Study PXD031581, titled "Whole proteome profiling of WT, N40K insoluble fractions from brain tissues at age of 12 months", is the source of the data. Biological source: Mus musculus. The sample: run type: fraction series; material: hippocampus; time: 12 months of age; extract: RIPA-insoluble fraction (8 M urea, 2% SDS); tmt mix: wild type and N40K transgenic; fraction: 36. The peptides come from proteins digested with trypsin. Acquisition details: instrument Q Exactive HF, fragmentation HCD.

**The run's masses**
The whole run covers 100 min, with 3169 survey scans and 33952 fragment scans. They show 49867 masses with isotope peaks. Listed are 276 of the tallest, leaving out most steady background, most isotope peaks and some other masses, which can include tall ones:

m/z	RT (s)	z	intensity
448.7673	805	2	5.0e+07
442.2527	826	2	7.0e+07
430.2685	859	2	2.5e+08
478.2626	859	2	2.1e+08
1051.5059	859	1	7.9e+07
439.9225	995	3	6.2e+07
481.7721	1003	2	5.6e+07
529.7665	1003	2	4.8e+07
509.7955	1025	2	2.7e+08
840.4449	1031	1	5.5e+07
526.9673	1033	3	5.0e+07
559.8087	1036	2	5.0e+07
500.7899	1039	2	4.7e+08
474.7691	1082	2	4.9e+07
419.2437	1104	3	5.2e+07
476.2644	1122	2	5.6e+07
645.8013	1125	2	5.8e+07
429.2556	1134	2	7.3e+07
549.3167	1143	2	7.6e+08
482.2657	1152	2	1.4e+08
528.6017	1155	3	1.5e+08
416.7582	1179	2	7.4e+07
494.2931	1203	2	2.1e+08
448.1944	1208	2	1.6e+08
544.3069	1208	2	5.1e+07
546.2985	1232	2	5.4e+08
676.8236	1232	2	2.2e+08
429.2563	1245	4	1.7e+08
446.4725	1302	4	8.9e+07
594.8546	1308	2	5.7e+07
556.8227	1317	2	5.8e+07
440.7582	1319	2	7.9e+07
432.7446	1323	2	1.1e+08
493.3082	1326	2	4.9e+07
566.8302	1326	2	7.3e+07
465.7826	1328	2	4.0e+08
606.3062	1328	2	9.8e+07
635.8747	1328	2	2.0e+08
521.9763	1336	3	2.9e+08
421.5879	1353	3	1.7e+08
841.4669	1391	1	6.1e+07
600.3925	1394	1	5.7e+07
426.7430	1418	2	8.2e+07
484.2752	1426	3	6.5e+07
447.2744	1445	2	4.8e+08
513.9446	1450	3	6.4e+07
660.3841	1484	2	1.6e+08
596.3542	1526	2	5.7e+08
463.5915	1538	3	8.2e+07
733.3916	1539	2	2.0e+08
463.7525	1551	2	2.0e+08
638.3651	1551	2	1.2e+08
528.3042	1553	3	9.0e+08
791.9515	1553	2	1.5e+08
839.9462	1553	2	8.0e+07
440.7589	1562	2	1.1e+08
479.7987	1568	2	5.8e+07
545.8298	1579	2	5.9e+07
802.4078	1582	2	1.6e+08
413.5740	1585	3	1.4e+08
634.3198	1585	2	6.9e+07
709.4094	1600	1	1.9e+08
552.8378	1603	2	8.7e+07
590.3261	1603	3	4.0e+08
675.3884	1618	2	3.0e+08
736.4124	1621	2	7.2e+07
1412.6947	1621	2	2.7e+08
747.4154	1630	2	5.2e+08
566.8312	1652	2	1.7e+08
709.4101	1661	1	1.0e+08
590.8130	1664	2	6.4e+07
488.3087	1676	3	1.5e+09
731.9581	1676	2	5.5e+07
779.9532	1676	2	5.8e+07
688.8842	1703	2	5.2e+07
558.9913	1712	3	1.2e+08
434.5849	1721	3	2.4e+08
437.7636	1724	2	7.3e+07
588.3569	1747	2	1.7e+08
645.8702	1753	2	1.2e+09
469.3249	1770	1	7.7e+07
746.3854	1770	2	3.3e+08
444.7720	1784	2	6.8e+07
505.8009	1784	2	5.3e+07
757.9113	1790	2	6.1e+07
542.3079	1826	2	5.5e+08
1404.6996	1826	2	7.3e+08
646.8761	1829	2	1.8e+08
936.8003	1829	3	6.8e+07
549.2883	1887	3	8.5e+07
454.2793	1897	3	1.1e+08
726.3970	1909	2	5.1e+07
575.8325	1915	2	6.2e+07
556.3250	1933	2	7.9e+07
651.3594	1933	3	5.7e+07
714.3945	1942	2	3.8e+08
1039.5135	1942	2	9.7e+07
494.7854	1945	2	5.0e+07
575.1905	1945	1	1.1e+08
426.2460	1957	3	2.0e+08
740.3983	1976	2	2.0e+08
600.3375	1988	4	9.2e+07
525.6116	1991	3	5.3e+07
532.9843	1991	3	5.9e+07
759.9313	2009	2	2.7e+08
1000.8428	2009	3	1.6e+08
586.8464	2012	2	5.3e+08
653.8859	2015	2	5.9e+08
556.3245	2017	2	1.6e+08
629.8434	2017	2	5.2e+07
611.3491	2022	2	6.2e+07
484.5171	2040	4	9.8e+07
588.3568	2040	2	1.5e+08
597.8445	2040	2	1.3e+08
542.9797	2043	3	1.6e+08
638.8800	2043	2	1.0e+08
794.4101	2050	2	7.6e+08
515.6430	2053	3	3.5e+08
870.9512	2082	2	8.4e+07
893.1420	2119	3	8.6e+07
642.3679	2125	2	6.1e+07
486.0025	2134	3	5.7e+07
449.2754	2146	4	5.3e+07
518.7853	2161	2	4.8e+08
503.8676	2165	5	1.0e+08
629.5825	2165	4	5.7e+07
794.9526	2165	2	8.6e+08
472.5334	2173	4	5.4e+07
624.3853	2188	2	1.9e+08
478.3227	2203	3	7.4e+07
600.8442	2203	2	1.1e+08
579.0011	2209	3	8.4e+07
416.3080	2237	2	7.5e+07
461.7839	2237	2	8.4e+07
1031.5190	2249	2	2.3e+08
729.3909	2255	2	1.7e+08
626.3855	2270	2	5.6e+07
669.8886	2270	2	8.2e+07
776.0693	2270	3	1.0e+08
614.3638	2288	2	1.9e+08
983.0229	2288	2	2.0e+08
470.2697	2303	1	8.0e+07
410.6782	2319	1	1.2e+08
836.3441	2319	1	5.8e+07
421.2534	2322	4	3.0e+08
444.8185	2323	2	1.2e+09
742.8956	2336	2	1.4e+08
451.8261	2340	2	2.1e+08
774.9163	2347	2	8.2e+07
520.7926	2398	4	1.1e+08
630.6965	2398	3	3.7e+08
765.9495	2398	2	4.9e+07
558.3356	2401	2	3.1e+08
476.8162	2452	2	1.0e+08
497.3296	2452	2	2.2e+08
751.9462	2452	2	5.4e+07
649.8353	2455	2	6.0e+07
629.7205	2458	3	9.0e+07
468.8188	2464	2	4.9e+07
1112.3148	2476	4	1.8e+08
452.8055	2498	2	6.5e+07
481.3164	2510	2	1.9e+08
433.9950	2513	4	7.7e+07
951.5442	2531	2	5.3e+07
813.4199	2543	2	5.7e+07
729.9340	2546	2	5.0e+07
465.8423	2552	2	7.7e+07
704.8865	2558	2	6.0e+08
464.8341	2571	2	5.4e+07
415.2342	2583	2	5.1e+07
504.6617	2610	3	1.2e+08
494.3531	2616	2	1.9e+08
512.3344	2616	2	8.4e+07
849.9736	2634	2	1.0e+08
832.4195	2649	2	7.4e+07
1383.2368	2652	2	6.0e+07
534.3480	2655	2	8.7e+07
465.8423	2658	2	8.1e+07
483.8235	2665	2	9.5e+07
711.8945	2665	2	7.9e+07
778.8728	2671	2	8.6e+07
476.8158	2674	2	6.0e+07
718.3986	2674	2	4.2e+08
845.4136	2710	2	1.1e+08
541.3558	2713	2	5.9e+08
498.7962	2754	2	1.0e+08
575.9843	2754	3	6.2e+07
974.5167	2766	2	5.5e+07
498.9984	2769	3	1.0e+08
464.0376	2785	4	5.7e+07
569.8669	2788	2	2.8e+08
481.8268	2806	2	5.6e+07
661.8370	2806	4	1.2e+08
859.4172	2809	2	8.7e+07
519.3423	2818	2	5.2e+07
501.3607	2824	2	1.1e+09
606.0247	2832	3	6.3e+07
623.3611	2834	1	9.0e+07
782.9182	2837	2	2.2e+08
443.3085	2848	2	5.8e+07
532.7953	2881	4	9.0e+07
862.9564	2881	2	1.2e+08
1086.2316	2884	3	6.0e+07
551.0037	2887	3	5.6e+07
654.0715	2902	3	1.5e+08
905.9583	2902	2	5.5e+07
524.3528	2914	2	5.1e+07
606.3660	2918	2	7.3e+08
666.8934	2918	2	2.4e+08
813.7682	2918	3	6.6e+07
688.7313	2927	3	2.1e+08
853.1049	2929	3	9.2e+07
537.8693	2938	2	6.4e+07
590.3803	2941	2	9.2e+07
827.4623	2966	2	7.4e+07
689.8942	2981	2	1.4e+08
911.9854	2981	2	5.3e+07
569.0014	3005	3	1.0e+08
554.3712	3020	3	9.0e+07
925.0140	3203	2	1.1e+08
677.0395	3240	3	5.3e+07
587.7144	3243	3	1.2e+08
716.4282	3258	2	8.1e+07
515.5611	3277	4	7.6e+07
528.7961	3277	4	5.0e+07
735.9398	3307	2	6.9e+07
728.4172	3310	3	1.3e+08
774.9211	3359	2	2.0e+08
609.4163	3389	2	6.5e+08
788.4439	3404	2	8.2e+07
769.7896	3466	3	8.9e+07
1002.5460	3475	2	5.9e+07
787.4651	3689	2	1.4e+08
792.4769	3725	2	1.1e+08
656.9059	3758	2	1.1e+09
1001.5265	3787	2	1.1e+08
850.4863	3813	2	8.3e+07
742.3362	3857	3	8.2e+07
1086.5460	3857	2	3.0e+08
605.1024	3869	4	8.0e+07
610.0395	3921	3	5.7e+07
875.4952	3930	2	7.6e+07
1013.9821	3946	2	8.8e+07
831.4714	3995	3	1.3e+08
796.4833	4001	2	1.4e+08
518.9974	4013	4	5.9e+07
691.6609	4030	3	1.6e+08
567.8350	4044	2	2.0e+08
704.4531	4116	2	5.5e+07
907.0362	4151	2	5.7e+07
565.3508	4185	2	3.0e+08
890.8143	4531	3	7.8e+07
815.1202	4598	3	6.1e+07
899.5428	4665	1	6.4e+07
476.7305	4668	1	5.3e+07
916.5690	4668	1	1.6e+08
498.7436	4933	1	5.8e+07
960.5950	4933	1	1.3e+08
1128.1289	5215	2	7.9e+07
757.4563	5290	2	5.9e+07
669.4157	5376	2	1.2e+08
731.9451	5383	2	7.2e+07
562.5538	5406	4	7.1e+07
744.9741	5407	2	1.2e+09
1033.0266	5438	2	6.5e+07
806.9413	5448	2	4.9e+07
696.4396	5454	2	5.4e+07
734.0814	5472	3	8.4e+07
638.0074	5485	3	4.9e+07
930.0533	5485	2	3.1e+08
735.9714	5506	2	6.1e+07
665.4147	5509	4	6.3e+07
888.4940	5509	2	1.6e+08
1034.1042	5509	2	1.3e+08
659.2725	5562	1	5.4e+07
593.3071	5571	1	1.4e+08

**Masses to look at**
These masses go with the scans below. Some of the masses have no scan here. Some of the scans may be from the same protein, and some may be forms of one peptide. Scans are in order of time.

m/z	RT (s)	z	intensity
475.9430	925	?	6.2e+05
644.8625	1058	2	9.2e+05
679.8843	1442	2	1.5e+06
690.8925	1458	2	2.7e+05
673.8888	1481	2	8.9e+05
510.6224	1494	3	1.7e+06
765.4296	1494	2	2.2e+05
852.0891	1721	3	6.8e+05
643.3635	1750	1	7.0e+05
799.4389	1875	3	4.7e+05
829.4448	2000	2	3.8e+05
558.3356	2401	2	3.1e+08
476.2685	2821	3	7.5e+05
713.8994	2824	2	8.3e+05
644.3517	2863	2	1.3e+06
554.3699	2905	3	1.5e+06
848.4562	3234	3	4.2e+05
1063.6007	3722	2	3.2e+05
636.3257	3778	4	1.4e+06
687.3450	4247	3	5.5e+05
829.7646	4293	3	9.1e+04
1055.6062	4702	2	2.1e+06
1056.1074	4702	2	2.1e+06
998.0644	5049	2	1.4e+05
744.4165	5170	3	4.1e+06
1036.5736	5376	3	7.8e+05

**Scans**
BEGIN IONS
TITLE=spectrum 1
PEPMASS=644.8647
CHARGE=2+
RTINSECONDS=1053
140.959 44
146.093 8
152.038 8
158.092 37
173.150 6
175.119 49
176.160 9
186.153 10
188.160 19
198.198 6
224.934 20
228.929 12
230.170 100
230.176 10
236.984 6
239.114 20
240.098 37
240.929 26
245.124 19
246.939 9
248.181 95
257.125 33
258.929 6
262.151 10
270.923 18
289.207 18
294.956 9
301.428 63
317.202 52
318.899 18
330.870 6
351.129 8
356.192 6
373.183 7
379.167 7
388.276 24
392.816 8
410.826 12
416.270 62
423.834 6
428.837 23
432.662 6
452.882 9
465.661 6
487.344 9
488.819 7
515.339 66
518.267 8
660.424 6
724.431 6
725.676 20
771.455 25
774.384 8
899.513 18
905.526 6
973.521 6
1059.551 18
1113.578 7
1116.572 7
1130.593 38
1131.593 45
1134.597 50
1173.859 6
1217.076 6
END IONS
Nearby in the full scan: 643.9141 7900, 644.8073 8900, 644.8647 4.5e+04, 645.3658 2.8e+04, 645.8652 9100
Best candidate: (+229.16)-SVVQQQQSR (firm, 99%)
Source protein: E3 ubiquitin-protein ligase NRDP1 (Rnf41, Q8BH75)
Peak assignments:
| m/z | ion |
|---|---|
| 175.119 | y1+ |
| 262.151 | y2+ |
| 518.267 | y4+ |
| 774.384 | y6+ |
| 317.202 | b1+ |
| 416.270 | b2+ |
| 515.339 | b3+ |
| 771.455 | b5+ |
| 899.513 | b6+ |
| 158.092 | y1-NH3+ |
| 245.124 | y2-NH3+ |
| 373.183 | y3-NH3+ |
| 289.207 | a1+ |
| 388.276 | a2+ |
| 487.344 | a3+ |
| 356.192 | internal VQQ |
| 230.170 | tag ion |

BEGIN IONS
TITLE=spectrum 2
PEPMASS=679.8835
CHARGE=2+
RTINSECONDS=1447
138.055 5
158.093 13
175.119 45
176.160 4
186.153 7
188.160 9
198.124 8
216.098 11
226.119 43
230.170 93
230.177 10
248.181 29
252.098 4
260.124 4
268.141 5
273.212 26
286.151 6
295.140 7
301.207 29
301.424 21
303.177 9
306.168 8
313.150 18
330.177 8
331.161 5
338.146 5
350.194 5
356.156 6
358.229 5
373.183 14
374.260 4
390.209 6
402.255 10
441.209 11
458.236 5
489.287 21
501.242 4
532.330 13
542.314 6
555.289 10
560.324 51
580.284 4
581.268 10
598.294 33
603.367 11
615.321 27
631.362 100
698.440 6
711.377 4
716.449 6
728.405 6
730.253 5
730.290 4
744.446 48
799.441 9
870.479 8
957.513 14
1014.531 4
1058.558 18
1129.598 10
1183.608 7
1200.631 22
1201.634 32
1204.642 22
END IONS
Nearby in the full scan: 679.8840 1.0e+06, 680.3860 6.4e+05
Best candidate: (+229.16)-ATSAALPQSQR (firm, 99%)
Source protein: FERM domain-containing protein 4A (Frmd4a, Q8BIE6)
Peak assignments:
| m/z | ion |
|---|---|
| 175.119 | y1+ |
| 303.177 | y2+ |
| 390.209 | y3+ |
| 615.321 | y5+ |
| 728.405 | y6+ |
| 799.441 | y7+ |
| 870.479 | y8+ |
| 957.513 | y9+ |
| 1058.558 | y10+ |
| 301.207 | b1+ |
| 402.255 | b2+ |
| 489.287 | b3+ |
| 560.324 | b4+ |
| 631.362 | b5+ |
| 744.446 | b6+ |
| 158.093 | y1-NH3+ |
| 286.151 | y2-NH3+ |
| 373.183 | y3-NH3+ |
| 501.242 | y4-NH3+ |
| 598.294 | y5-NH3+ |
| 711.377 | y6-NH3+ |
| 542.314 | b4-H2O+ |
| 273.212 | a1+ |
| 374.260 | a2+ |
| 532.330 | a4+ |
| 603.367 | a5+ |
| 716.449 | a6+ |
| 198.124 | internal PQ-CO |
| 216.098 | internal QS |
| 226.119 | internal PQ |
| 260.124 | internal TSA |
| 295.140 | internal PQS-H2O |
| 313.150 | internal PQS |
| 331.161 | internal TSAA |
| 441.209 | internal PQSQ |
| 230.170 | tag ion |

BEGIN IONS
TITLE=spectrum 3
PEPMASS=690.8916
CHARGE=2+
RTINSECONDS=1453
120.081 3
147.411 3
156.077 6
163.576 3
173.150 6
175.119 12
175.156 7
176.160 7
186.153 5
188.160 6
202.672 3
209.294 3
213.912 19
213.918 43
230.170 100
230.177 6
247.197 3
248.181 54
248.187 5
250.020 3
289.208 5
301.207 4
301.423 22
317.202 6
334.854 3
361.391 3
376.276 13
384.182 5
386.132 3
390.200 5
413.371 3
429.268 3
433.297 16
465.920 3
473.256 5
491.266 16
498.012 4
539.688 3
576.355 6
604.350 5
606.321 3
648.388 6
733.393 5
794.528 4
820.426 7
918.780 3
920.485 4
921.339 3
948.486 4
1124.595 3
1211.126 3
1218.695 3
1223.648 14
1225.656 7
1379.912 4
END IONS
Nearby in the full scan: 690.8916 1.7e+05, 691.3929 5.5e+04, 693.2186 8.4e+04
Best candidate: (+229.16)-SSSLESQGK(+229.16) (firm, 99%)
Source protein: FERM domain-containing protein 4A (Frmd4a, Q8BIE6)
Peak assignments:
| m/z | ion |
|---|---|
| 376.276 | y1+ |
| 433.297 | y2+ |
| 648.388 | y4+ |
| 317.202 | b1+ |
| 491.266 | b3+ |
| 604.350 | b4+ |
| 733.393 | b5+ |
| 820.426 | b6+ |
| 948.486 | b7+ |
| 473.256 | b3-H2O+ |
| 289.208 | a1+ |
| 576.355 | a4+ |
| 920.485 | a7+ |
| 230.170 | tag ion |

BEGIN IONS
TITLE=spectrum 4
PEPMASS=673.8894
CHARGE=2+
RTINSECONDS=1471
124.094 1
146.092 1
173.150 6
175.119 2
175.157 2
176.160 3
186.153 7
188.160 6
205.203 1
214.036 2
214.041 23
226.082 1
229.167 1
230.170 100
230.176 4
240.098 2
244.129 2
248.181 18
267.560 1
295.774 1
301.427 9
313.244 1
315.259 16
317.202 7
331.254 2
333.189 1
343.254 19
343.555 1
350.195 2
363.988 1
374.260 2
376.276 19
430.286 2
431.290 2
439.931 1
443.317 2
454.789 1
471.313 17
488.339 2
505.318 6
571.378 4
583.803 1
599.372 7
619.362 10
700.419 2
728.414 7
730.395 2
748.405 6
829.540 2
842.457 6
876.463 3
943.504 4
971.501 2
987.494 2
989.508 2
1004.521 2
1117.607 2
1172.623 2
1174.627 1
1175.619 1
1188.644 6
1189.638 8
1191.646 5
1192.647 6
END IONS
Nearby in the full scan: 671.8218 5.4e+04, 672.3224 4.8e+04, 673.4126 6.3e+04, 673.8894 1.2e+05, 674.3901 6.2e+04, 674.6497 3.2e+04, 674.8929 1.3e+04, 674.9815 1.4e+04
Best candidate: (+229.16)-LQQENEK(+229.16) (firm, 99%)
Source protein: Leucine zipper transcription factor-like protein 1 (Lztfl1, Q8CDG8)
Peak assignments:
| m/z | ion |
|---|---|
| 376.276 | y1+ |
| 505.318 | y2+ |
| 619.362 | y3+ |
| 748.405 | y4+ |
| 876.463 | y5+ |
| 1004.521 | y6+ |
| 343.254 | b1+ |
| 471.313 | b2+ |
| 599.372 | b3+ |
| 728.414 | b4+ |
| 842.457 | b5+ |
| 971.501 | b6+ |
| 730.395 | y4-H2O+ |
| 987.494 | y6-NH3+ |
| 315.259 | a1+ |
| 443.317 | a2+ |
| 571.378 | a3+ |
| 700.419 | a4+ |
| 943.504 | a6+ |
| 230.170 | tag ion |

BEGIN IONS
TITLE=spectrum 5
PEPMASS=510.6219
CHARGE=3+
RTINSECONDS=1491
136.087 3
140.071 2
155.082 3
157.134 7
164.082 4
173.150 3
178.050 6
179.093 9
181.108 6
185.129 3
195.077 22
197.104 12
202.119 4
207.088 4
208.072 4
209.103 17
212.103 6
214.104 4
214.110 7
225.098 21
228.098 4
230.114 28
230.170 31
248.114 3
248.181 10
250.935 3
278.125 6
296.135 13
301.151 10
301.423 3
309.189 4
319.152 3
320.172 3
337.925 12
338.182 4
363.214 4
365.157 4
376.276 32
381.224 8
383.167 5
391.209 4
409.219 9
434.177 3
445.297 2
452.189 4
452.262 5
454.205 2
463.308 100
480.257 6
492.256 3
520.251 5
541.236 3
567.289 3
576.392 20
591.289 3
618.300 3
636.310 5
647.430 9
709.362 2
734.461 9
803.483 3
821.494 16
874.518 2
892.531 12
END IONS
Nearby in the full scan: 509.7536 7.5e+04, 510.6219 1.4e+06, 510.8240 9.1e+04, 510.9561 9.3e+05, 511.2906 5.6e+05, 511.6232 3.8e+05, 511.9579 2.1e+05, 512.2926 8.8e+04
Best candidate: TQALSHASSAISK(+229.16) (firm, 99%)
Source protein: Homer protein homolog 1 (Homer1, Q9Z2Y3)
Peak assignments:
| m/z | ion |
|---|---|
| 376.276 | y1+ |
| 463.308 | y2+ |
| 576.392 | y3+ |
| 647.430 | y4+ |
| 734.461 | y5+ |
| 821.494 | y6+ |
| 892.531 | y7+ |
| 230.114 | b2+ |
| 301.151 | b3+ |
| 709.362 | b7+ |
| 445.297 | y2-H2O+ |
| 803.483 | y6-H2O+ |
| 874.518 | y7-H2O+ |
| 212.103 | b2-H2O+ |
| 202.119 | a2+ |
| 157.134 | internal AL-CO |
| 181.108 | internal HA-CO |
| 185.129 | internal AL |
| 197.104 | internal SH-CO |
| 207.088 | internal SH-H2O |
| 209.103 | internal HA |
| 225.098 | internal SH |
| 278.125 | internal SHA-H2O |
| 296.135 | internal SHA |
| 320.172 | internal LSH-H2O |
| 338.182 | internal LSH |
| 383.167 | internal SHAS |
| 409.219 | internal ALSH |
| 230.170 | tag ion |

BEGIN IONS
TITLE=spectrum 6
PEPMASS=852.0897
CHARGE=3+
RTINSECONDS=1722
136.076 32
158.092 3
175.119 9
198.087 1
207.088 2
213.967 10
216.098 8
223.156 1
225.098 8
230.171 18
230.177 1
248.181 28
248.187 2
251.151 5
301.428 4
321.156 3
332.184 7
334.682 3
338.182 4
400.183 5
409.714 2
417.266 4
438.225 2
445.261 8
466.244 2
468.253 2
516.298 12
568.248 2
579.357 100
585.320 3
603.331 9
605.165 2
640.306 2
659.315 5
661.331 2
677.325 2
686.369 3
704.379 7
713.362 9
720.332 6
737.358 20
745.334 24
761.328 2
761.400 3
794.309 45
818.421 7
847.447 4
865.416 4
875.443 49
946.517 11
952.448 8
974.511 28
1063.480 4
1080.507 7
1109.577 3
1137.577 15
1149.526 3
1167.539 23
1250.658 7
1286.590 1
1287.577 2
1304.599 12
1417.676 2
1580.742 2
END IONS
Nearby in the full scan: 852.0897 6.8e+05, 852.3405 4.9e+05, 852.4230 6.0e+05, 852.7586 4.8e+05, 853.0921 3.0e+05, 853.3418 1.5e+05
Best candidate: (+229.16)-SGAASTGGGVYLHSQSQPSSQYR (firm, 99%)
Source protein: FERM domain-containing protein 4A (Frmd4a, Q8BIE6)
Peak assignments:
| m/z | ion |
|---|---|
| 175.119 | y1+ |
| 338.182 | y2+ |
| 466.244 | y3+ |
| 640.306 | y5+ |
| 737.358 | y6+ |
| 865.416 | y7+ |
| 952.448 | y8+ |
| 1080.507 | y9+ |
| 1167.539 | y10+ |
| 1304.599 | y11+ |
| 1417.676 | y12+ |
| 1580.742 | y13+ |
| 445.261 | b3+ |
| 516.298 | b4+ |
| 603.331 | b5+ |
| 704.379 | b6+ |
| 761.400 | b7+ |
| 818.421 | b8+ |
| 875.443 | b9+ |
| 974.511 | b10+ |
| 1137.577 | b11+ |
| 1250.658 | b12+ |
| 158.092 | y1-NH3+ |
| 321.156 | y2-NH3+ |
| 720.332 | y6-NH3+ |
| 1063.480 | y9-NH3+ |
| 1149.526 | y10-H2O+ |
| 1286.590 | y11-H2O+ |
| 1287.577 | y11-NH3+ |
| 585.320 | b5-H2O+ |
| 686.369 | b6-H2O+ |
| 417.266 | a3+ |
| 847.447 | a9+ |
| 946.517 | a10+ |
| 1109.577 | a11+ |
| 198.087 | internal SQ-H2O |
| 207.088 | internal HS-H2O |
| 216.098 | internal SQ |
| 223.156 | internal LH-CO |
| 225.098 | internal HS |
| 251.151 | internal LH |
| 400.183 | internal SQPS |
| 136.076 | immonium Y |
| 230.171 | tag ion |

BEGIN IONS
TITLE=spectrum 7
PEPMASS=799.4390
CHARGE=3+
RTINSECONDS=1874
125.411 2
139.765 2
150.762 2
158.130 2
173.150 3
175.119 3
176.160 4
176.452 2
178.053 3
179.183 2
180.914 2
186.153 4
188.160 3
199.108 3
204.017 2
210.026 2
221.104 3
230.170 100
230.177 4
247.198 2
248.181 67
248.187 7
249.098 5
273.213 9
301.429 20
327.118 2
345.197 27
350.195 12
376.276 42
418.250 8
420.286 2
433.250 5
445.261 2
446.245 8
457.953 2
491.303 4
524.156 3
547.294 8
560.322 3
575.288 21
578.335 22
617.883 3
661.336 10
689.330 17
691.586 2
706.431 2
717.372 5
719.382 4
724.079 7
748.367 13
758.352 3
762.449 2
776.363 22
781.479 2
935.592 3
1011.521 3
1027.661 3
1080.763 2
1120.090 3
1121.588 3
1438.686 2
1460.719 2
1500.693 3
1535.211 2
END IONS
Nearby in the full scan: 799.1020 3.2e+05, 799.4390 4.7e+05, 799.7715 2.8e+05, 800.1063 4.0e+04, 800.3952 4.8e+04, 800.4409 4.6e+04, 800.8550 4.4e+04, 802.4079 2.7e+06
Best candidate: (+229.16)-DTENSPTTSANLK(+229.16)SDK(+229.16) via the M+1 peak (firm, 98%)
Source protein: Breast carcinoma-amplified sequence 1 homolog (Bcas1, Q80YN3)
Peak assignments:
| m/z | ion |
|---|---|
| 376.276 | y1+ |
| 491.303 | y2+ |
| 578.335 | y3+ |
| 935.592 | y4+ |
| 345.197 | b1+ |
| 446.245 | b2+ |
| 575.288 | b3+ |
| 689.330 | b4+ |
| 776.363 | b5+ |
| 1460.719 | b12+ |
| 560.322 | y3-H2O+ |
| 758.352 | b5-H2O+ |
| 418.250 | a2+ |
| 547.294 | a3+ |
| 661.336 | a4+ |
| 748.367 | a5+ |
| 230.170 | tag ion |

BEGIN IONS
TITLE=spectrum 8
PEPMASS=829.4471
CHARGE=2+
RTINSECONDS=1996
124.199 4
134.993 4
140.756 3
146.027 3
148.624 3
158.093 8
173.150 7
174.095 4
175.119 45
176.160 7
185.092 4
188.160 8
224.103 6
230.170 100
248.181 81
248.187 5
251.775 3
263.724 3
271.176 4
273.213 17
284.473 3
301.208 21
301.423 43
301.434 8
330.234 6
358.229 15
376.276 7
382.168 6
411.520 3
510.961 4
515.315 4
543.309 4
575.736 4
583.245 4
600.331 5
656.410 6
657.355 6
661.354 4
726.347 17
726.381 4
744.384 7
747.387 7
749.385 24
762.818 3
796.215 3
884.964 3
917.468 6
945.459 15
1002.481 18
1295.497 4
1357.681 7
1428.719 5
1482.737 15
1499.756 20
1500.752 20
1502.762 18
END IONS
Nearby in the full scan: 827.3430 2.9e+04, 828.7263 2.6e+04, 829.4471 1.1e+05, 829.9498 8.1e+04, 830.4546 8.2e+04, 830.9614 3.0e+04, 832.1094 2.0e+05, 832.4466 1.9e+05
Best candidate: (+229.16)-AGGGAGGSGGSGPSAILR (firm, 99%)
Source protein: Voltage-dependent calcium channel gamma-8 subunit (Cacng8, Q8VHW2)
Peak assignments:
| m/z | ion |
|---|---|
| 175.119 | y1+ |
| 656.410 | y6+ |
| 1357.681 | y17+ |
| 301.208 | b1+ |
| 358.229 | b2+ |
| 543.309 | b5+ |
| 600.331 | b6+ |
| 657.355 | b7+ |
| 744.384 | b8+ |
| 945.459 | b11+ |
| 1002.481 | b12+ |
| 158.093 | y1-NH3+ |
| 271.176 | y2-NH3+ |
| 726.381 | b8-H2O+ |
| 273.213 | a1+ |
| 330.234 | a2+ |
| 515.315 | a5+ |
| 917.468 | a11+ |
| 230.170 | tag ion |

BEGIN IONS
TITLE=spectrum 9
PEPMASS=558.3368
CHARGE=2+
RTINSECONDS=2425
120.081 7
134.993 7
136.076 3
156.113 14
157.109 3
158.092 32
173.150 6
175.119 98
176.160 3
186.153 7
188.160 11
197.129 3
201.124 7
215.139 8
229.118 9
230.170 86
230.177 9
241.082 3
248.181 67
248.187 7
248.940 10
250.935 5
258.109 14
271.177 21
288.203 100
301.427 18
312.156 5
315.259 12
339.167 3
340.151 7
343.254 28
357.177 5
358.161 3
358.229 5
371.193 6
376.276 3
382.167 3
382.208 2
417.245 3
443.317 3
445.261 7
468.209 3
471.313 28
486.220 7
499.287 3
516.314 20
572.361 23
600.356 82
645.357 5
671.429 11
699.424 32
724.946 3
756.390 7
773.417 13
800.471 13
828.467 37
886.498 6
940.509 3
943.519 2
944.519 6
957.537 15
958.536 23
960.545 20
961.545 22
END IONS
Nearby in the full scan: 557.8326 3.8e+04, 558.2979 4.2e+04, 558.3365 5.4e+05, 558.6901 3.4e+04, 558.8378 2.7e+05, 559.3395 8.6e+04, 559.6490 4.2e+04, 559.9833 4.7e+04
Best candidate: (+229.16)-LQEVEIR (fair, 80%) / (+229.16)-LQEVELR (speculative, 15%)
Leucine and isoleucine cannot be told apart here.
Source protein: Homer protein homolog 1 (Homer1, Q9Z2Y3) (or a close relative)
Peak assignments (first sequence):
| m/z | ion |
|---|---|
| 175.119 | y1+ |
| 288.203 | y2+ |
| 417.245 | y3+ |
| 516.314 | y4+ |
| 645.357 | y5+ |
| 773.417 | y6+ |
| 343.254 | b1+ |
| 471.313 | b2+ |
| 600.356 | b3+ |
| 699.424 | b4+ |
| 828.467 | b5+ |
| 157.109 | y1-H2O+ |
| 158.092 | y1-NH3+ |
| 271.177 | y2-NH3+ |
| 499.287 | y4-NH3+ |
| 756.390 | y6-NH3+ |
| 315.259 | a1+ |
| 443.317 | a2+ |
| 572.361 | a3+ |
| 671.429 | a4+ |
| 800.471 | a5+ |
| 201.124 | internal EV-CO |
| 229.118 | internal EV |
| 258.109 | internal QE |
| 339.167 | internal QEV-H2O |
| 340.151 | internal EVE-H2O |
| 357.177 | internal QEV |
| 358.161 | internal EVE |
| 486.220 | internal QEVE |
| 230.170 | tag ion |

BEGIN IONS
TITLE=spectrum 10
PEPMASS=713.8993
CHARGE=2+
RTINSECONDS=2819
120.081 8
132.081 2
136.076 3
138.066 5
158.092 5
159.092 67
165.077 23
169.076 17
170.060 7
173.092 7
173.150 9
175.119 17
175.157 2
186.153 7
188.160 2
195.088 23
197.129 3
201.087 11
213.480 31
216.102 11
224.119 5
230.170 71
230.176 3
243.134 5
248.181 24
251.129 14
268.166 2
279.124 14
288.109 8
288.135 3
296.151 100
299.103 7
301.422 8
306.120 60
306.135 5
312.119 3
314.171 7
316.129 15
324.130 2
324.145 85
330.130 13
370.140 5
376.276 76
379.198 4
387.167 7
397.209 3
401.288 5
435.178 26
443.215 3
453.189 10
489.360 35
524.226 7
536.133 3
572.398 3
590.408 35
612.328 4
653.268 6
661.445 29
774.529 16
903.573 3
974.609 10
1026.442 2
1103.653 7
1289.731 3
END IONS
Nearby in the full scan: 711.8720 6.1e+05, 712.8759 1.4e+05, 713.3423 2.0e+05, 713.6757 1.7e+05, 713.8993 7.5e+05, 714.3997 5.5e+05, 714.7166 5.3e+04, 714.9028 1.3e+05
Best candidate: HWEAELATLK(+229.16) (firm, 99%)
Source protein: Homer protein homolog 1 (Homer1, Q9Z2Y3)
Peak assignments:
| m/z | ion |
|---|---|
| 376.276 | y1+ |
| 489.360 | y2+ |
| 590.408 | y3+ |
| 661.445 | y4+ |
| 774.529 | y5+ |
| 903.573 | y6+ |
| 974.609 | y7+ |
| 1103.653 | y8+ |
| 1289.731 | y9+ |
| 324.145 | b2+ |
| 453.189 | b3+ |
| 524.226 | b4+ |
| 653.268 | b5+ |
| 572.398 | y3-H2O+ |
| 306.135 | b2-H2O+ |
| 435.178 | b3-H2O+ |
| 296.151 | a2+ |
| 173.092 | internal AT |
| 201.087 | internal EA |
| 243.134 | internal EL |
| 288.135 | internal WE-CO |
| 312.119 | internal EAE-H2O |
| 314.171 | internal AEL |
| 316.129 | internal WE |
| 330.130 | internal EAE |
| 387.167 | internal WEA |
| 443.215 | internal EAEL |
| 159.092 | immonium W |
| 230.170 | tag ion |

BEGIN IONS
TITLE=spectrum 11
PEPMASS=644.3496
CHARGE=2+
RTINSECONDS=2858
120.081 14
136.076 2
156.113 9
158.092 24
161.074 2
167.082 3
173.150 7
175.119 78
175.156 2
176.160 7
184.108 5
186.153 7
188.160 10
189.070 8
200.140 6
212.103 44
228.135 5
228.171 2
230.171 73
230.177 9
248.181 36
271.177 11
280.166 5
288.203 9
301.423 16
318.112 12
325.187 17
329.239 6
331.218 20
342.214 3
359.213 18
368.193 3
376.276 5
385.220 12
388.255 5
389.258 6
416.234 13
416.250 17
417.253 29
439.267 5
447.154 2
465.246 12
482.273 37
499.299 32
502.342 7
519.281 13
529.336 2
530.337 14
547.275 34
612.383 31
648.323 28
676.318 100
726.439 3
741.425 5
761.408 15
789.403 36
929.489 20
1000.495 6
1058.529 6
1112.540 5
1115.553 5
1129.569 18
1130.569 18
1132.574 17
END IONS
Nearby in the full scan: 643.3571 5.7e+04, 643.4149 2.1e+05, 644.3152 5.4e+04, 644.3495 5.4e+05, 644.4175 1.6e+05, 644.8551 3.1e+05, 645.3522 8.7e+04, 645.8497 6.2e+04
Best candidate: (+229.16)-EGMEIPNLR (firm, 99%)
Source protein: Vacuolar protein sorting-associated protein 41 homolog (Vps41, Q5KU39)
Peak assignments:
| m/z | ion |
|---|---|
| 175.119 | y1+ |
| 288.203 | y2+ |
| 499.299 | y4+ |
| 612.383 | y5+ |
| 741.425 | y6+ |
| 929.489 | y8+ |
| 465.246 | y8++ |
| 359.213 | b1+ |
| 416.234 | b2+ |
| 547.275 | b3+ |
| 676.318 | b4+ |
| 789.403 | b5+ |
| 1000.495 | b7+ |
| 158.092 | y1-NH3+ |
| 271.177 | y2-NH3+ |
| 385.220 | y3-NH3+ |
| 482.273 | y4-NH3+ |
| 331.218 | a1+ |
| 519.281 | a3+ |
| 648.323 | a4+ |
| 761.408 | a5+ |
| 161.074 | internal GM-CO |
| 184.108 | internal PN-CO |
| 189.070 | internal GM |
| 200.140 | internal NL-CO |
| 212.103 | internal PN |
| 228.135 | internal NL |
| 318.112 | internal GME |
| 325.187 | internal IPN |
| 230.171 | tag ion |

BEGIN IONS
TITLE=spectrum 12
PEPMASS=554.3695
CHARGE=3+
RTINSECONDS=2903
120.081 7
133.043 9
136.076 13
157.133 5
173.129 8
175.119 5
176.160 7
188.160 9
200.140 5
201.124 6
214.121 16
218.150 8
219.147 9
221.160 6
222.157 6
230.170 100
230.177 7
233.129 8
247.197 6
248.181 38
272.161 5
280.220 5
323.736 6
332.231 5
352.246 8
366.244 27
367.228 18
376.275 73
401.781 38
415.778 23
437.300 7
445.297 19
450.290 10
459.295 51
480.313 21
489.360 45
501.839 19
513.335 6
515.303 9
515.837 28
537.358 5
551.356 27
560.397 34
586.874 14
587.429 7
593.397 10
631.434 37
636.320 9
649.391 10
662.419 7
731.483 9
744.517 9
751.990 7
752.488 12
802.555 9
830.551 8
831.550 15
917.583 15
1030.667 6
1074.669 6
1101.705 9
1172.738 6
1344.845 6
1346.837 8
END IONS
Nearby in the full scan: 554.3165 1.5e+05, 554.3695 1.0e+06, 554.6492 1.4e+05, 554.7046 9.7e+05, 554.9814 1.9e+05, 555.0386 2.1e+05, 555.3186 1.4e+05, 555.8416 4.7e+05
Best candidate: (+229.16)-K(+229.16)SGSVVRLK(+229.16) (fair, 70%) / (+229.16)-K(+229.16)SGVSVRLK(+229.16) (speculative, 15%)
Two adjacent residues could be the other way round.
Source protein: Rho GTPase-activating protein 11A (Arhgap11a, Q80Y19), if the peptide is right
Peak assignments (first sequence):
| m/z | ion |
|---|---|
| 376.275 | y1+ |
| 489.360 | y2+ |
| 1074.669 | y8+ |
| 587.429 | b1+ |
| 731.483 | b3+ |
| 366.244 | b3++ |
| 917.583 | b5+ |
| 459.295 | b5++ |
| 1172.738 | b7+ |
| 586.874 | b7++ |
| 450.290 | b5-H2O++ |
| 230.170 | tag ion |

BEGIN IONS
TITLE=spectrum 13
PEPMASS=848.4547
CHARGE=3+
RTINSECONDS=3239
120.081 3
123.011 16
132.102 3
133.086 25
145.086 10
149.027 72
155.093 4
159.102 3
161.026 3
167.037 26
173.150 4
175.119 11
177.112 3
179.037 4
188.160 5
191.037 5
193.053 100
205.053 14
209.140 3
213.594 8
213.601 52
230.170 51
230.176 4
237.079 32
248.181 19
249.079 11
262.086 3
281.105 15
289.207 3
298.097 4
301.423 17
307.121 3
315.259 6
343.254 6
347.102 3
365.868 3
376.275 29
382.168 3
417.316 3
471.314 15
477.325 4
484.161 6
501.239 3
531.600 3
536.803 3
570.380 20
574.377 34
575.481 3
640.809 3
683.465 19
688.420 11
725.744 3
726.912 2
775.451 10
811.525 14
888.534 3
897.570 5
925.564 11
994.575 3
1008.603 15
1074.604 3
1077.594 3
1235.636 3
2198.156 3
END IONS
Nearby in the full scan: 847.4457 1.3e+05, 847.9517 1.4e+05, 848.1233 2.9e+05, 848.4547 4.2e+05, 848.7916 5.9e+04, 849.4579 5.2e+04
Best candidate: unknown

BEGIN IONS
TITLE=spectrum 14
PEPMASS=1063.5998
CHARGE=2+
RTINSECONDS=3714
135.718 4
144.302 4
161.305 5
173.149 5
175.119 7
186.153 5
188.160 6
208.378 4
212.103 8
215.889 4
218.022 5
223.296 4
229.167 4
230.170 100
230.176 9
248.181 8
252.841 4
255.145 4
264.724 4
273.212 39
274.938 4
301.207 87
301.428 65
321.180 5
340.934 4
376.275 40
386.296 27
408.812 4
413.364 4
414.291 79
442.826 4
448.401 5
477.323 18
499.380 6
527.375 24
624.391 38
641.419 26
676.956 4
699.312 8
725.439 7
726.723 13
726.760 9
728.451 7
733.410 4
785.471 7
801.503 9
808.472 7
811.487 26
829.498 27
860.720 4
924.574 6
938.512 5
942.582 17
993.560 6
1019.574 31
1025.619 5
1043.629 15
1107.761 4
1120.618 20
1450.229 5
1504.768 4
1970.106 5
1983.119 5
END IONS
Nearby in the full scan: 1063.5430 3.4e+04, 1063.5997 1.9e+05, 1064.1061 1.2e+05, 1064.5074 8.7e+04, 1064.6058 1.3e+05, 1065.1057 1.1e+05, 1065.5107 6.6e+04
Best candidate: (+229.16)-AIINSTITPNM(+15.99)TFTK(+229.16) (firm, 99%)
Source protein: Homer protein homolog 1 (Homer1, Q9Z2Y3)
Peak assignments:
| m/z | ion |
|---|---|
| 376.275 | y1+ |
| 477.323 | y2+ |
| 624.391 | y3+ |
| 725.439 | y4+ |
| 301.207 | b1+ |
| 414.291 | b2+ |
| 527.375 | b3+ |
| 641.419 | b4+ |
| 728.451 | b5+ |
| 829.498 | b6+ |
| 942.582 | b7+ |
| 1043.629 | b8+ |
| 808.472 | y5-CH4SO+ |
| 1019.574 | y7-CH4SO+ |
| 1120.618 | y8-CH4SO+ |
| 811.487 | b6-H2O+ |
| 924.574 | b7-H2O+ |
| 1025.619 | b8-H2O+ |
| 273.212 | a1+ |
| 386.296 | a2+ |
| 499.380 | a3+ |
| 801.503 | a6+ |
| 212.103 | internal PN |
| 230.170 | tag ion |

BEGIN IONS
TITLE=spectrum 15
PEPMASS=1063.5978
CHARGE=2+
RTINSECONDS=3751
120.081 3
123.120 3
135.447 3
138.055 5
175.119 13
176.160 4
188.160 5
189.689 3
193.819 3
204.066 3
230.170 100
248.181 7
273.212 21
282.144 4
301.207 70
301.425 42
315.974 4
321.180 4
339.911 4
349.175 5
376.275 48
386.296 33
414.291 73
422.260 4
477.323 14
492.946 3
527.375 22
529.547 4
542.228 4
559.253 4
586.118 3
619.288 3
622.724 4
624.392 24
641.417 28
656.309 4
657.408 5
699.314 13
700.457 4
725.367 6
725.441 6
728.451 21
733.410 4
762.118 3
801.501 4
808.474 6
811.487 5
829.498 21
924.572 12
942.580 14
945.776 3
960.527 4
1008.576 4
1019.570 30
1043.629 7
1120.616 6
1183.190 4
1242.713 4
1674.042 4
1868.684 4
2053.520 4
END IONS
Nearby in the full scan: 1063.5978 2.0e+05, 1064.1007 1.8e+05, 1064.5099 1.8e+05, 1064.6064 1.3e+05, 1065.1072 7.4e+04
The same precursor as scan 14. The peaks in common include that scan's b5+, b6+, b7+, b8+, y1+, y2+, y3+ and y4+.
Best candidate: (+229.16)-AIINSTITPNM(+15.99)TFTK(+229.16) (firm, 99%)
Source protein: Homer protein homolog 1 (Homer1, Q9Z2Y3)
Peak assignments:
| m/z | ion |
|---|---|
| 376.275 | y1+ |
| 477.323 | y2+ |
| 624.392 | y3+ |
| 725.441 | y4+ |
| 301.207 | b1+ |
| 414.291 | b2+ |
| 527.375 | b3+ |
| 641.417 | b4+ |
| 728.451 | b5+ |
| 829.498 | b6+ |
| 942.580 | b7+ |
| 1043.629 | b8+ |
| 808.474 | y5-CH4SO+ |
| 1019.570 | y7-CH4SO+ |
| 1120.616 | y8-CH4SO+ |
| 811.487 | b6-H2O+ |
| 924.572 | b7-H2O+ |
| 273.212 | a1+ |
| 386.296 | a2+ |
| 700.457 | a5+ |
| 801.501 | a6+ |
| 120.081 | immonium F |
| 230.170 | tag ion |

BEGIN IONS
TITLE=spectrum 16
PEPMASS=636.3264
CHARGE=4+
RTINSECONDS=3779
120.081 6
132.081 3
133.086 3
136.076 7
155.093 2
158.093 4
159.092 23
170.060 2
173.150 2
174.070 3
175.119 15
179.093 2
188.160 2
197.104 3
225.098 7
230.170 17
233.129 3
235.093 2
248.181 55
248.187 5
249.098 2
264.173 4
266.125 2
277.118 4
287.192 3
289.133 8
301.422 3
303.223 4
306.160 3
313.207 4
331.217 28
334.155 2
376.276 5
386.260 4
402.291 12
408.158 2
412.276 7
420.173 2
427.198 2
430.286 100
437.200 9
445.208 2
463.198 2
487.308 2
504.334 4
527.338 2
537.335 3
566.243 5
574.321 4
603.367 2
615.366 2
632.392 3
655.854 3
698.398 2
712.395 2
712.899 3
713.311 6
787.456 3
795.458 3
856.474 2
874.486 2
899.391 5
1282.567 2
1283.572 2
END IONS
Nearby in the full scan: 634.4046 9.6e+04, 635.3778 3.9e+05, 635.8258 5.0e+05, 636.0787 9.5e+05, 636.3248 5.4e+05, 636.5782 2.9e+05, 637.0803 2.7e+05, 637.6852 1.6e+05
Best candidate: no peptide assigned

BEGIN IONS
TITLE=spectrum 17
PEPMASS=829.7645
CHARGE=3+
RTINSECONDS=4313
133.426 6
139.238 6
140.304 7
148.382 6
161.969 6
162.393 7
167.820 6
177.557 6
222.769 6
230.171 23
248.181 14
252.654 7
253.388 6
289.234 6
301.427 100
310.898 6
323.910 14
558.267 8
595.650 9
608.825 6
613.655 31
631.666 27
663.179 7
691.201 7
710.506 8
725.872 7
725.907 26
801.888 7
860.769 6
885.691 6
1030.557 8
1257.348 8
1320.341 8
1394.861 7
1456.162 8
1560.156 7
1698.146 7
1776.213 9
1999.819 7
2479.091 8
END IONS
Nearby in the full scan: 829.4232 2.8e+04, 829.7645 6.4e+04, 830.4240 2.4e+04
Best candidate: unknown

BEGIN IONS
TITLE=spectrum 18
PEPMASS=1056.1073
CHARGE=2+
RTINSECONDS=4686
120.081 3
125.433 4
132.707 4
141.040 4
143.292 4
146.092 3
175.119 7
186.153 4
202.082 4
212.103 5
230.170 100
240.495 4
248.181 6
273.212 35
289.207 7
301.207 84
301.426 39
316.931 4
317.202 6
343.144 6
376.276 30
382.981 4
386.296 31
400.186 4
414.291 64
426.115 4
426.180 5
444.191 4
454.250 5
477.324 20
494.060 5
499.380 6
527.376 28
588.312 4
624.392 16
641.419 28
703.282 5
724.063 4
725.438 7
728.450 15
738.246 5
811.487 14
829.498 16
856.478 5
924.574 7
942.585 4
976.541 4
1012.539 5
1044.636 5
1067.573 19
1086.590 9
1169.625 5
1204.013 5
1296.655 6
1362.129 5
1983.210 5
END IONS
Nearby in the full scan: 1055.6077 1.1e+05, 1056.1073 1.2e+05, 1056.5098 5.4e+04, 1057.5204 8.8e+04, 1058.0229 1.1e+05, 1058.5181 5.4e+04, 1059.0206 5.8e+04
Best candidate: (+229.16)-AIINSTITPNMTFTK(+229.16) via the M+1 peak (firm, 99%)
Source protein: Homer protein homolog 1 (Homer1, Q9Z2Y3)
Peak assignments:
| m/z | ion |
|---|---|
| 376.276 | y1+ |
| 477.324 | y2+ |
| 624.392 | y3+ |
| 725.438 | y4+ |
| 856.478 | y5+ |
| 1067.573 | y7+ |
| 301.207 | b1+ |
| 414.291 | b2+ |
| 527.376 | b3+ |
| 641.419 | b4+ |
| 728.450 | b5+ |
| 829.498 | b6+ |
| 942.585 | b7+ |
| 811.487 | b6-H2O+ |
| 924.574 | b7-H2O+ |
| 273.212 | a1+ |
| 386.296 | a2+ |
| 499.380 | a3+ |
| 202.082 | internal NS |
| 212.103 | internal PN |
| 343.144 | internal PNM |
| 444.191 | internal TPNM |
| 120.081 | immonium F |
| 230.170 | tag ion |

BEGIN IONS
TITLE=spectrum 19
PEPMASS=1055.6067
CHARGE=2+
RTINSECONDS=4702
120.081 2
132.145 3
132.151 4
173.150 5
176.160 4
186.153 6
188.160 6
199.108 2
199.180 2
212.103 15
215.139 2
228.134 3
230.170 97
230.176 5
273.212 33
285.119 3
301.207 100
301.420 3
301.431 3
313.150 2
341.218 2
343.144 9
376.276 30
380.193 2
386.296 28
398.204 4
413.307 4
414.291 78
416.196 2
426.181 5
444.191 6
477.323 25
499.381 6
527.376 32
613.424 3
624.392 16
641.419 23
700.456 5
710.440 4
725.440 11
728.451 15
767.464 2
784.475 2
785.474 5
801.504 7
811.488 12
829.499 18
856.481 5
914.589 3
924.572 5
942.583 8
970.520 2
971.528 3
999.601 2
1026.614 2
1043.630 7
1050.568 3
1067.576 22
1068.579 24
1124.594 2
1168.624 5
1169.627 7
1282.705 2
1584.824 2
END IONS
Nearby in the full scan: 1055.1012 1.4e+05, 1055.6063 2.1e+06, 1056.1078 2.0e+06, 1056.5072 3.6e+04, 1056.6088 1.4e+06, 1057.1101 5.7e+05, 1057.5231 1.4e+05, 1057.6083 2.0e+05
Against scan 15, the neutral mass is about 15.98 Da lighter. Shared peaks include that scan's b5+, b6+, b7+, b8+, y1+, y2+, y3+ and y4+.
Best candidate: (+229.16)-AIINSTITPNMTFTK(+229.16) (firm, 99%)
Source protein: Homer protein homolog 1 (Homer1, Q9Z2Y3)
Peak assignments:
| m/z | ion |
|---|---|
| 376.276 | y1+ |
| 477.323 | y2+ |
| 624.392 | y3+ |
| 725.440 | y4+ |
| 856.481 | y5+ |
| 970.520 | y6+ |
| 1067.576 | y7+ |
| 1168.624 | y8+ |
| 301.207 | b1+ |
| 414.291 | b2+ |
| 527.376 | b3+ |
| 641.419 | b4+ |
| 728.451 | b5+ |
| 829.499 | b6+ |
| 942.583 | b7+ |
| 1043.630 | b8+ |
| 710.440 | b5-H2O+ |
| 811.488 | b6-H2O+ |
| 924.572 | b7-H2O+ |
| 273.212 | a1+ |
| 386.296 | a2+ |
| 499.381 | a3+ |
| 613.424 | a4+ |
| 700.456 | a5+ |
| 801.504 | a6+ |
| 914.589 | a7+ |
| 199.108 | internal TP |
| 212.103 | internal PN |
| 215.139 | internal TI |
| 228.134 | internal IN |
| 313.150 | internal TPN |
| 341.218 | internal IIN |
| 343.144 | internal PNM |
| 444.191 | internal TPNM |
| 120.081 | immonium F |
| 230.170 | tag ion |
| 1068.579 | y7+ isotope |
| 1169.627 | y8+ isotope |

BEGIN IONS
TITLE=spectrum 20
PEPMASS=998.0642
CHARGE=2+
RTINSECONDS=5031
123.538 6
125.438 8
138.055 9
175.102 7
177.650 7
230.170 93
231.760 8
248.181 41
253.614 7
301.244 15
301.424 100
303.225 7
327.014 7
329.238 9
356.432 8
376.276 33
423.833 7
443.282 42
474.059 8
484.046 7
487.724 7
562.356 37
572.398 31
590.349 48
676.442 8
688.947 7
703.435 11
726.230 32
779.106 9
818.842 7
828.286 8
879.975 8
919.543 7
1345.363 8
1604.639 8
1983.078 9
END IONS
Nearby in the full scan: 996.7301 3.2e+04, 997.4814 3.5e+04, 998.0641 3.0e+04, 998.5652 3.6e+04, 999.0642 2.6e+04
Best candidate: (+229.16)-VNFIPTGSAFC(+57.02)PVK(+229.16) (good, 90%)
Source protein: Glucocorticoid-induced transcript 1 protein (Glcci1, Q8K3I9)
Peak assignments:
| m/z | ion |
|---|---|
| 376.276 | y1+ |
| 572.398 | y3+ |
| 329.238 | b1+ |
| 443.282 | b2+ |
| 590.349 | b3+ |
| 703.435 | b4+ |
| 301.244 | a1+ |
| 562.356 | a3+ |
| 230.170 | tag ion |

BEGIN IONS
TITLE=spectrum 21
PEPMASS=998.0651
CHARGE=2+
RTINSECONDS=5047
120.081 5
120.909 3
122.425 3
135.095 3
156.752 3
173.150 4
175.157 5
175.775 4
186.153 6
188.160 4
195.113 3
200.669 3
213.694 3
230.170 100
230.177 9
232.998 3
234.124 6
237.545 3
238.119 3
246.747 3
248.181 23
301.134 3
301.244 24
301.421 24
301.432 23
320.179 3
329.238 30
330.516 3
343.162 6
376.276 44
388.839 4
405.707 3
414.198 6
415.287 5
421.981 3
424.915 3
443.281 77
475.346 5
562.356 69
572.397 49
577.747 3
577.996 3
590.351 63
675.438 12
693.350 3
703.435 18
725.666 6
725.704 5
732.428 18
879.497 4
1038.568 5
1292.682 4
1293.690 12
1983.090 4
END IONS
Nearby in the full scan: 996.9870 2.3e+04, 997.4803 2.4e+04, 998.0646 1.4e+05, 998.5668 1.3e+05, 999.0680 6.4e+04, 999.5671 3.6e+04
The same precursor as scan 20 and at about the same time. Recurring here: that scan's b1+, b2+, b3+, b4+, y1+ and y3+.
Best candidate: (+229.16)-VNFIPTGSAFC(+57.02)PVK(+229.16) (firm, 99%)
Source protein: Glucocorticoid-induced transcript 1 protein (Glcci1, Q8K3I9)
Peak assignments:
| m/z | ion |
|---|---|
| 376.276 | y1+ |
| 475.346 | y2+ |
| 572.397 | y3+ |
| 732.428 | y4+ |
| 879.497 | y5+ |
| 1292.682 | y10+ |
| 329.238 | b1+ |
| 443.281 | b2+ |
| 590.351 | b3+ |
| 703.435 | b4+ |
| 301.244 | a1+ |
| 415.287 | a2+ |
| 562.356 | a3+ |
| 675.438 | a4+ |
| 343.162 | internal PTGS |
| 414.198 | internal PTGSA |
| 120.081 | immonium F |
| 230.170 | tag ion |

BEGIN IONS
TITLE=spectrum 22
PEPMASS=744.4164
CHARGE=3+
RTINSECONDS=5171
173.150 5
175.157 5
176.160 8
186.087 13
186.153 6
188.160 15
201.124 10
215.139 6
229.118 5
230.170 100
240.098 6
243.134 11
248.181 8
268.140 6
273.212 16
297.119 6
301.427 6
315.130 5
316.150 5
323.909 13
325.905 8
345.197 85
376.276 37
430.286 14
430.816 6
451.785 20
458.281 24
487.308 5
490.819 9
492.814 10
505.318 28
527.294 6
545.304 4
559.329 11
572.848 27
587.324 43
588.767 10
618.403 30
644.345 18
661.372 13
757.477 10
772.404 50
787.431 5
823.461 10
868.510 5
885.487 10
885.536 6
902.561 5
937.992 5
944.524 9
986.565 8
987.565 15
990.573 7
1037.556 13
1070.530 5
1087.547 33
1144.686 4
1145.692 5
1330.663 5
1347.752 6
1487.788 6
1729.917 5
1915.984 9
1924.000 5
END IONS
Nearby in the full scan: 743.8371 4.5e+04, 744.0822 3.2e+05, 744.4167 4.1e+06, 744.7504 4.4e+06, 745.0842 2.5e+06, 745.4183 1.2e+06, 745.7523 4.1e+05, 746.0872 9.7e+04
Best candidate: (+229.16)-DLEGQLSDLEQRLEK(+229.16) (firm, 99%)
Source protein: Homer protein homolog 1 (Homer1, Q9Z2Y3)
Peak assignments:
| m/z | ion |
|---|---|
| 376.276 | y1+ |
| 505.318 | y2+ |
| 618.403 | y3+ |
| 902.561 | y5+ |
| 451.785 | y5++ |
| 1144.686 | y7+ |
| 572.848 | y7++ |
| 345.197 | b1+ |
| 458.281 | b2+ |
| 587.324 | b3+ |
| 644.345 | b4+ |
| 772.404 | b5+ |
| 885.487 | b6+ |
| 1087.547 | b8+ |
| 487.308 | y2-H2O+ |
| 757.477 | y4-NH3+ |
| 885.536 | y5-NH3+ |
| 1070.530 | b8-NH3+ |
| 430.286 | a2+ |
| 559.329 | a3+ |
| 186.087 | internal GQ |
| 201.124 | internal LS |
| 215.139 | internal LE-CO |
| 229.118 | internal DL |
| 243.134 | internal LE |
| 297.119 | internal EGQ-H2O |
| 315.130 | internal EGQ |
| 316.150 | internal LSD |
| 527.294 | internal LEQR |
| 230.170 | tag ion |
| 1145.692 | y7+ isotope |

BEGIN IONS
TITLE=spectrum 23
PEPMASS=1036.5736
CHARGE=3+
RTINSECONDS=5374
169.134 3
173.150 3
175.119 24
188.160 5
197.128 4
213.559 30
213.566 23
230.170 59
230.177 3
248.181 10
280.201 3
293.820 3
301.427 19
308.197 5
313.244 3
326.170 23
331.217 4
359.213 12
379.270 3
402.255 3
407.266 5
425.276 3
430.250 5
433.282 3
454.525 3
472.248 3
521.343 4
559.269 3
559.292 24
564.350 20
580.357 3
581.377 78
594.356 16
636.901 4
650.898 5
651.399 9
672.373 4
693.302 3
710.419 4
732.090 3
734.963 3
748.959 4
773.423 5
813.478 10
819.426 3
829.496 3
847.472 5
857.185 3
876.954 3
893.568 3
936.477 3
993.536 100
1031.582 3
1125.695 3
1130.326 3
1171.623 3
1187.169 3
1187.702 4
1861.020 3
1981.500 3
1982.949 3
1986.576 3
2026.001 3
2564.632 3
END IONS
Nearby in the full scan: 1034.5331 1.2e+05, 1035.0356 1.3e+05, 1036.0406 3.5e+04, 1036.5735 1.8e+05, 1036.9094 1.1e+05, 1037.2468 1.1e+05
Best candidate: (+229.16)-EAELTGK(+229.16)LPVEYPLDPGEEPPIVR via the M+1 peak (firm, 99%)
Source protein: FERM domain-containing protein 4A (Frmd4a, Q8BIE6)
Peak assignments:
| m/z | ion |
|---|---|
| 175.119 | y1+ |
| 581.377 | y5+ |
| 710.419 | y6+ |
| 993.536 | y9+ |
| 359.213 | b1+ |
| 430.250 | b2+ |
| 559.292 | b3+ |
| 672.373 | b4+ |
| 773.423 | b5+ |
| 1187.702 | b7+ |
| 594.356 | b7++ |
| 650.898 | b8++ |
| 748.959 | b10++ |
| 813.478 | b11++ |
| 564.350 | y5-NH3+ |
| 331.217 | a1+ |
| 402.255 | a2+ |
| 169.134 | internal PV-CO |
| 197.128 | internal PV |
| 308.197 | internal PPI |
| 326.170 | internal PVE |
| 407.266 | internal PPIV |
| 230.170 | tag ion |
| 651.399 | b8++ isotope |

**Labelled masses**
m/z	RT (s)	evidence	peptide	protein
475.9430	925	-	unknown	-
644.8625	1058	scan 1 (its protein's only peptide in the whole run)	(+229.16)-SVVQQQQSR	Rnf41 (rests on one peptide)
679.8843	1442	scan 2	(+229.16)-ATSAALPQSQR	Frmd4a
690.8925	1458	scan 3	(+229.16)-SSSLESQGK(+229.16)	Frmd4a
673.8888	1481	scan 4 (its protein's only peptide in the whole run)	(+229.16)-LQQENEK(+229.16)	Lztfl1 (rests on one peptide)
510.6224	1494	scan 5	TQALSHASSAISK(+229.16)	Homer1
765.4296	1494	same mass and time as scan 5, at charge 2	TQALSHASSAISK(+229.16)	Homer1
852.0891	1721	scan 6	(+229.16)-SGAASTGGGVYLHSQSQPSSQYR	Frmd4a
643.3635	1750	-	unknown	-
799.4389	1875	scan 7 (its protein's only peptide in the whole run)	(+229.16)-DTENSPTTSANLK(+229.16)SDK(+229.16) via the M+1 peak	Bcas1 (rests on one peptide)
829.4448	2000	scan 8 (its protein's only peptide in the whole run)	(+229.16)-AGGGAGGSGGSGPSAILR	Cacng8 (rests on one peptide)
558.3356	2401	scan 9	(+229.16)-LQEVEIR (I or L uncertain)	Homer1 (or a close relative)
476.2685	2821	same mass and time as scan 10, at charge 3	HWEAELATLK(+229.16)	Homer1
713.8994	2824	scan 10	HWEAELATLK(+229.16)	Homer1
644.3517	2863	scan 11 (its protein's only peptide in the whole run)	(+229.16)-EGMEIPNLR	Vps41 (rests on one peptide)
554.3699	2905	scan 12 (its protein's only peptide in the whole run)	(+229.16)-K(+229.16)SGSVVRLK(+229.16) (uncertain)	Arhgap11a, if the peptide is right (rests on one peptide)
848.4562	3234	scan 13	unknown	-
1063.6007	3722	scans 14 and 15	(+229.16)-AIINSTITPNM(+15.99)TFTK(+229.16)	Homer1
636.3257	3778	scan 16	unknown	-
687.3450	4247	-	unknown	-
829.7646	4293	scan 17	unknown	-
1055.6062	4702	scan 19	(+229.16)-AIINSTITPNMTFTK(+229.16)	Homer1
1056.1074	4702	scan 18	(+229.16)-AIINSTITPNMTFTK(+229.16) via the M+1 peak	Homer1
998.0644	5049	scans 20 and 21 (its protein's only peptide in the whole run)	(+229.16)-VNFIPTGSAFC(+57.02)PVK(+229.16)	Glcci1 (rests on one peptide)
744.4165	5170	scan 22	(+229.16)-DLEGQLSDLEQRLEK(+229.16)	Homer1
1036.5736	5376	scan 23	(+229.16)-EAELTGK(+229.16)LPVEYPLDPGEEPPIVR via the M+1 peak	Frmd4a

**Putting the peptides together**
- Scans 2, 3, 6 and 23: 4 peptides of FERM domain-containing protein 4A (Frmd4a, Q8BIE6). These scans cover residues 401-424, 694-702, 793-815 and 963-973 of its 1020 residues.
- Scans 5, 9, 10, 14, 15, 18, 19 and 22: 5 peptides of Homer protein homolog 1 (Homer1, Q9Z2Y3). These scans cover residues 55-69, 181-203, 303-309 and 312-326 of its 366 residues. 1 of the peptides could also come from a close relative.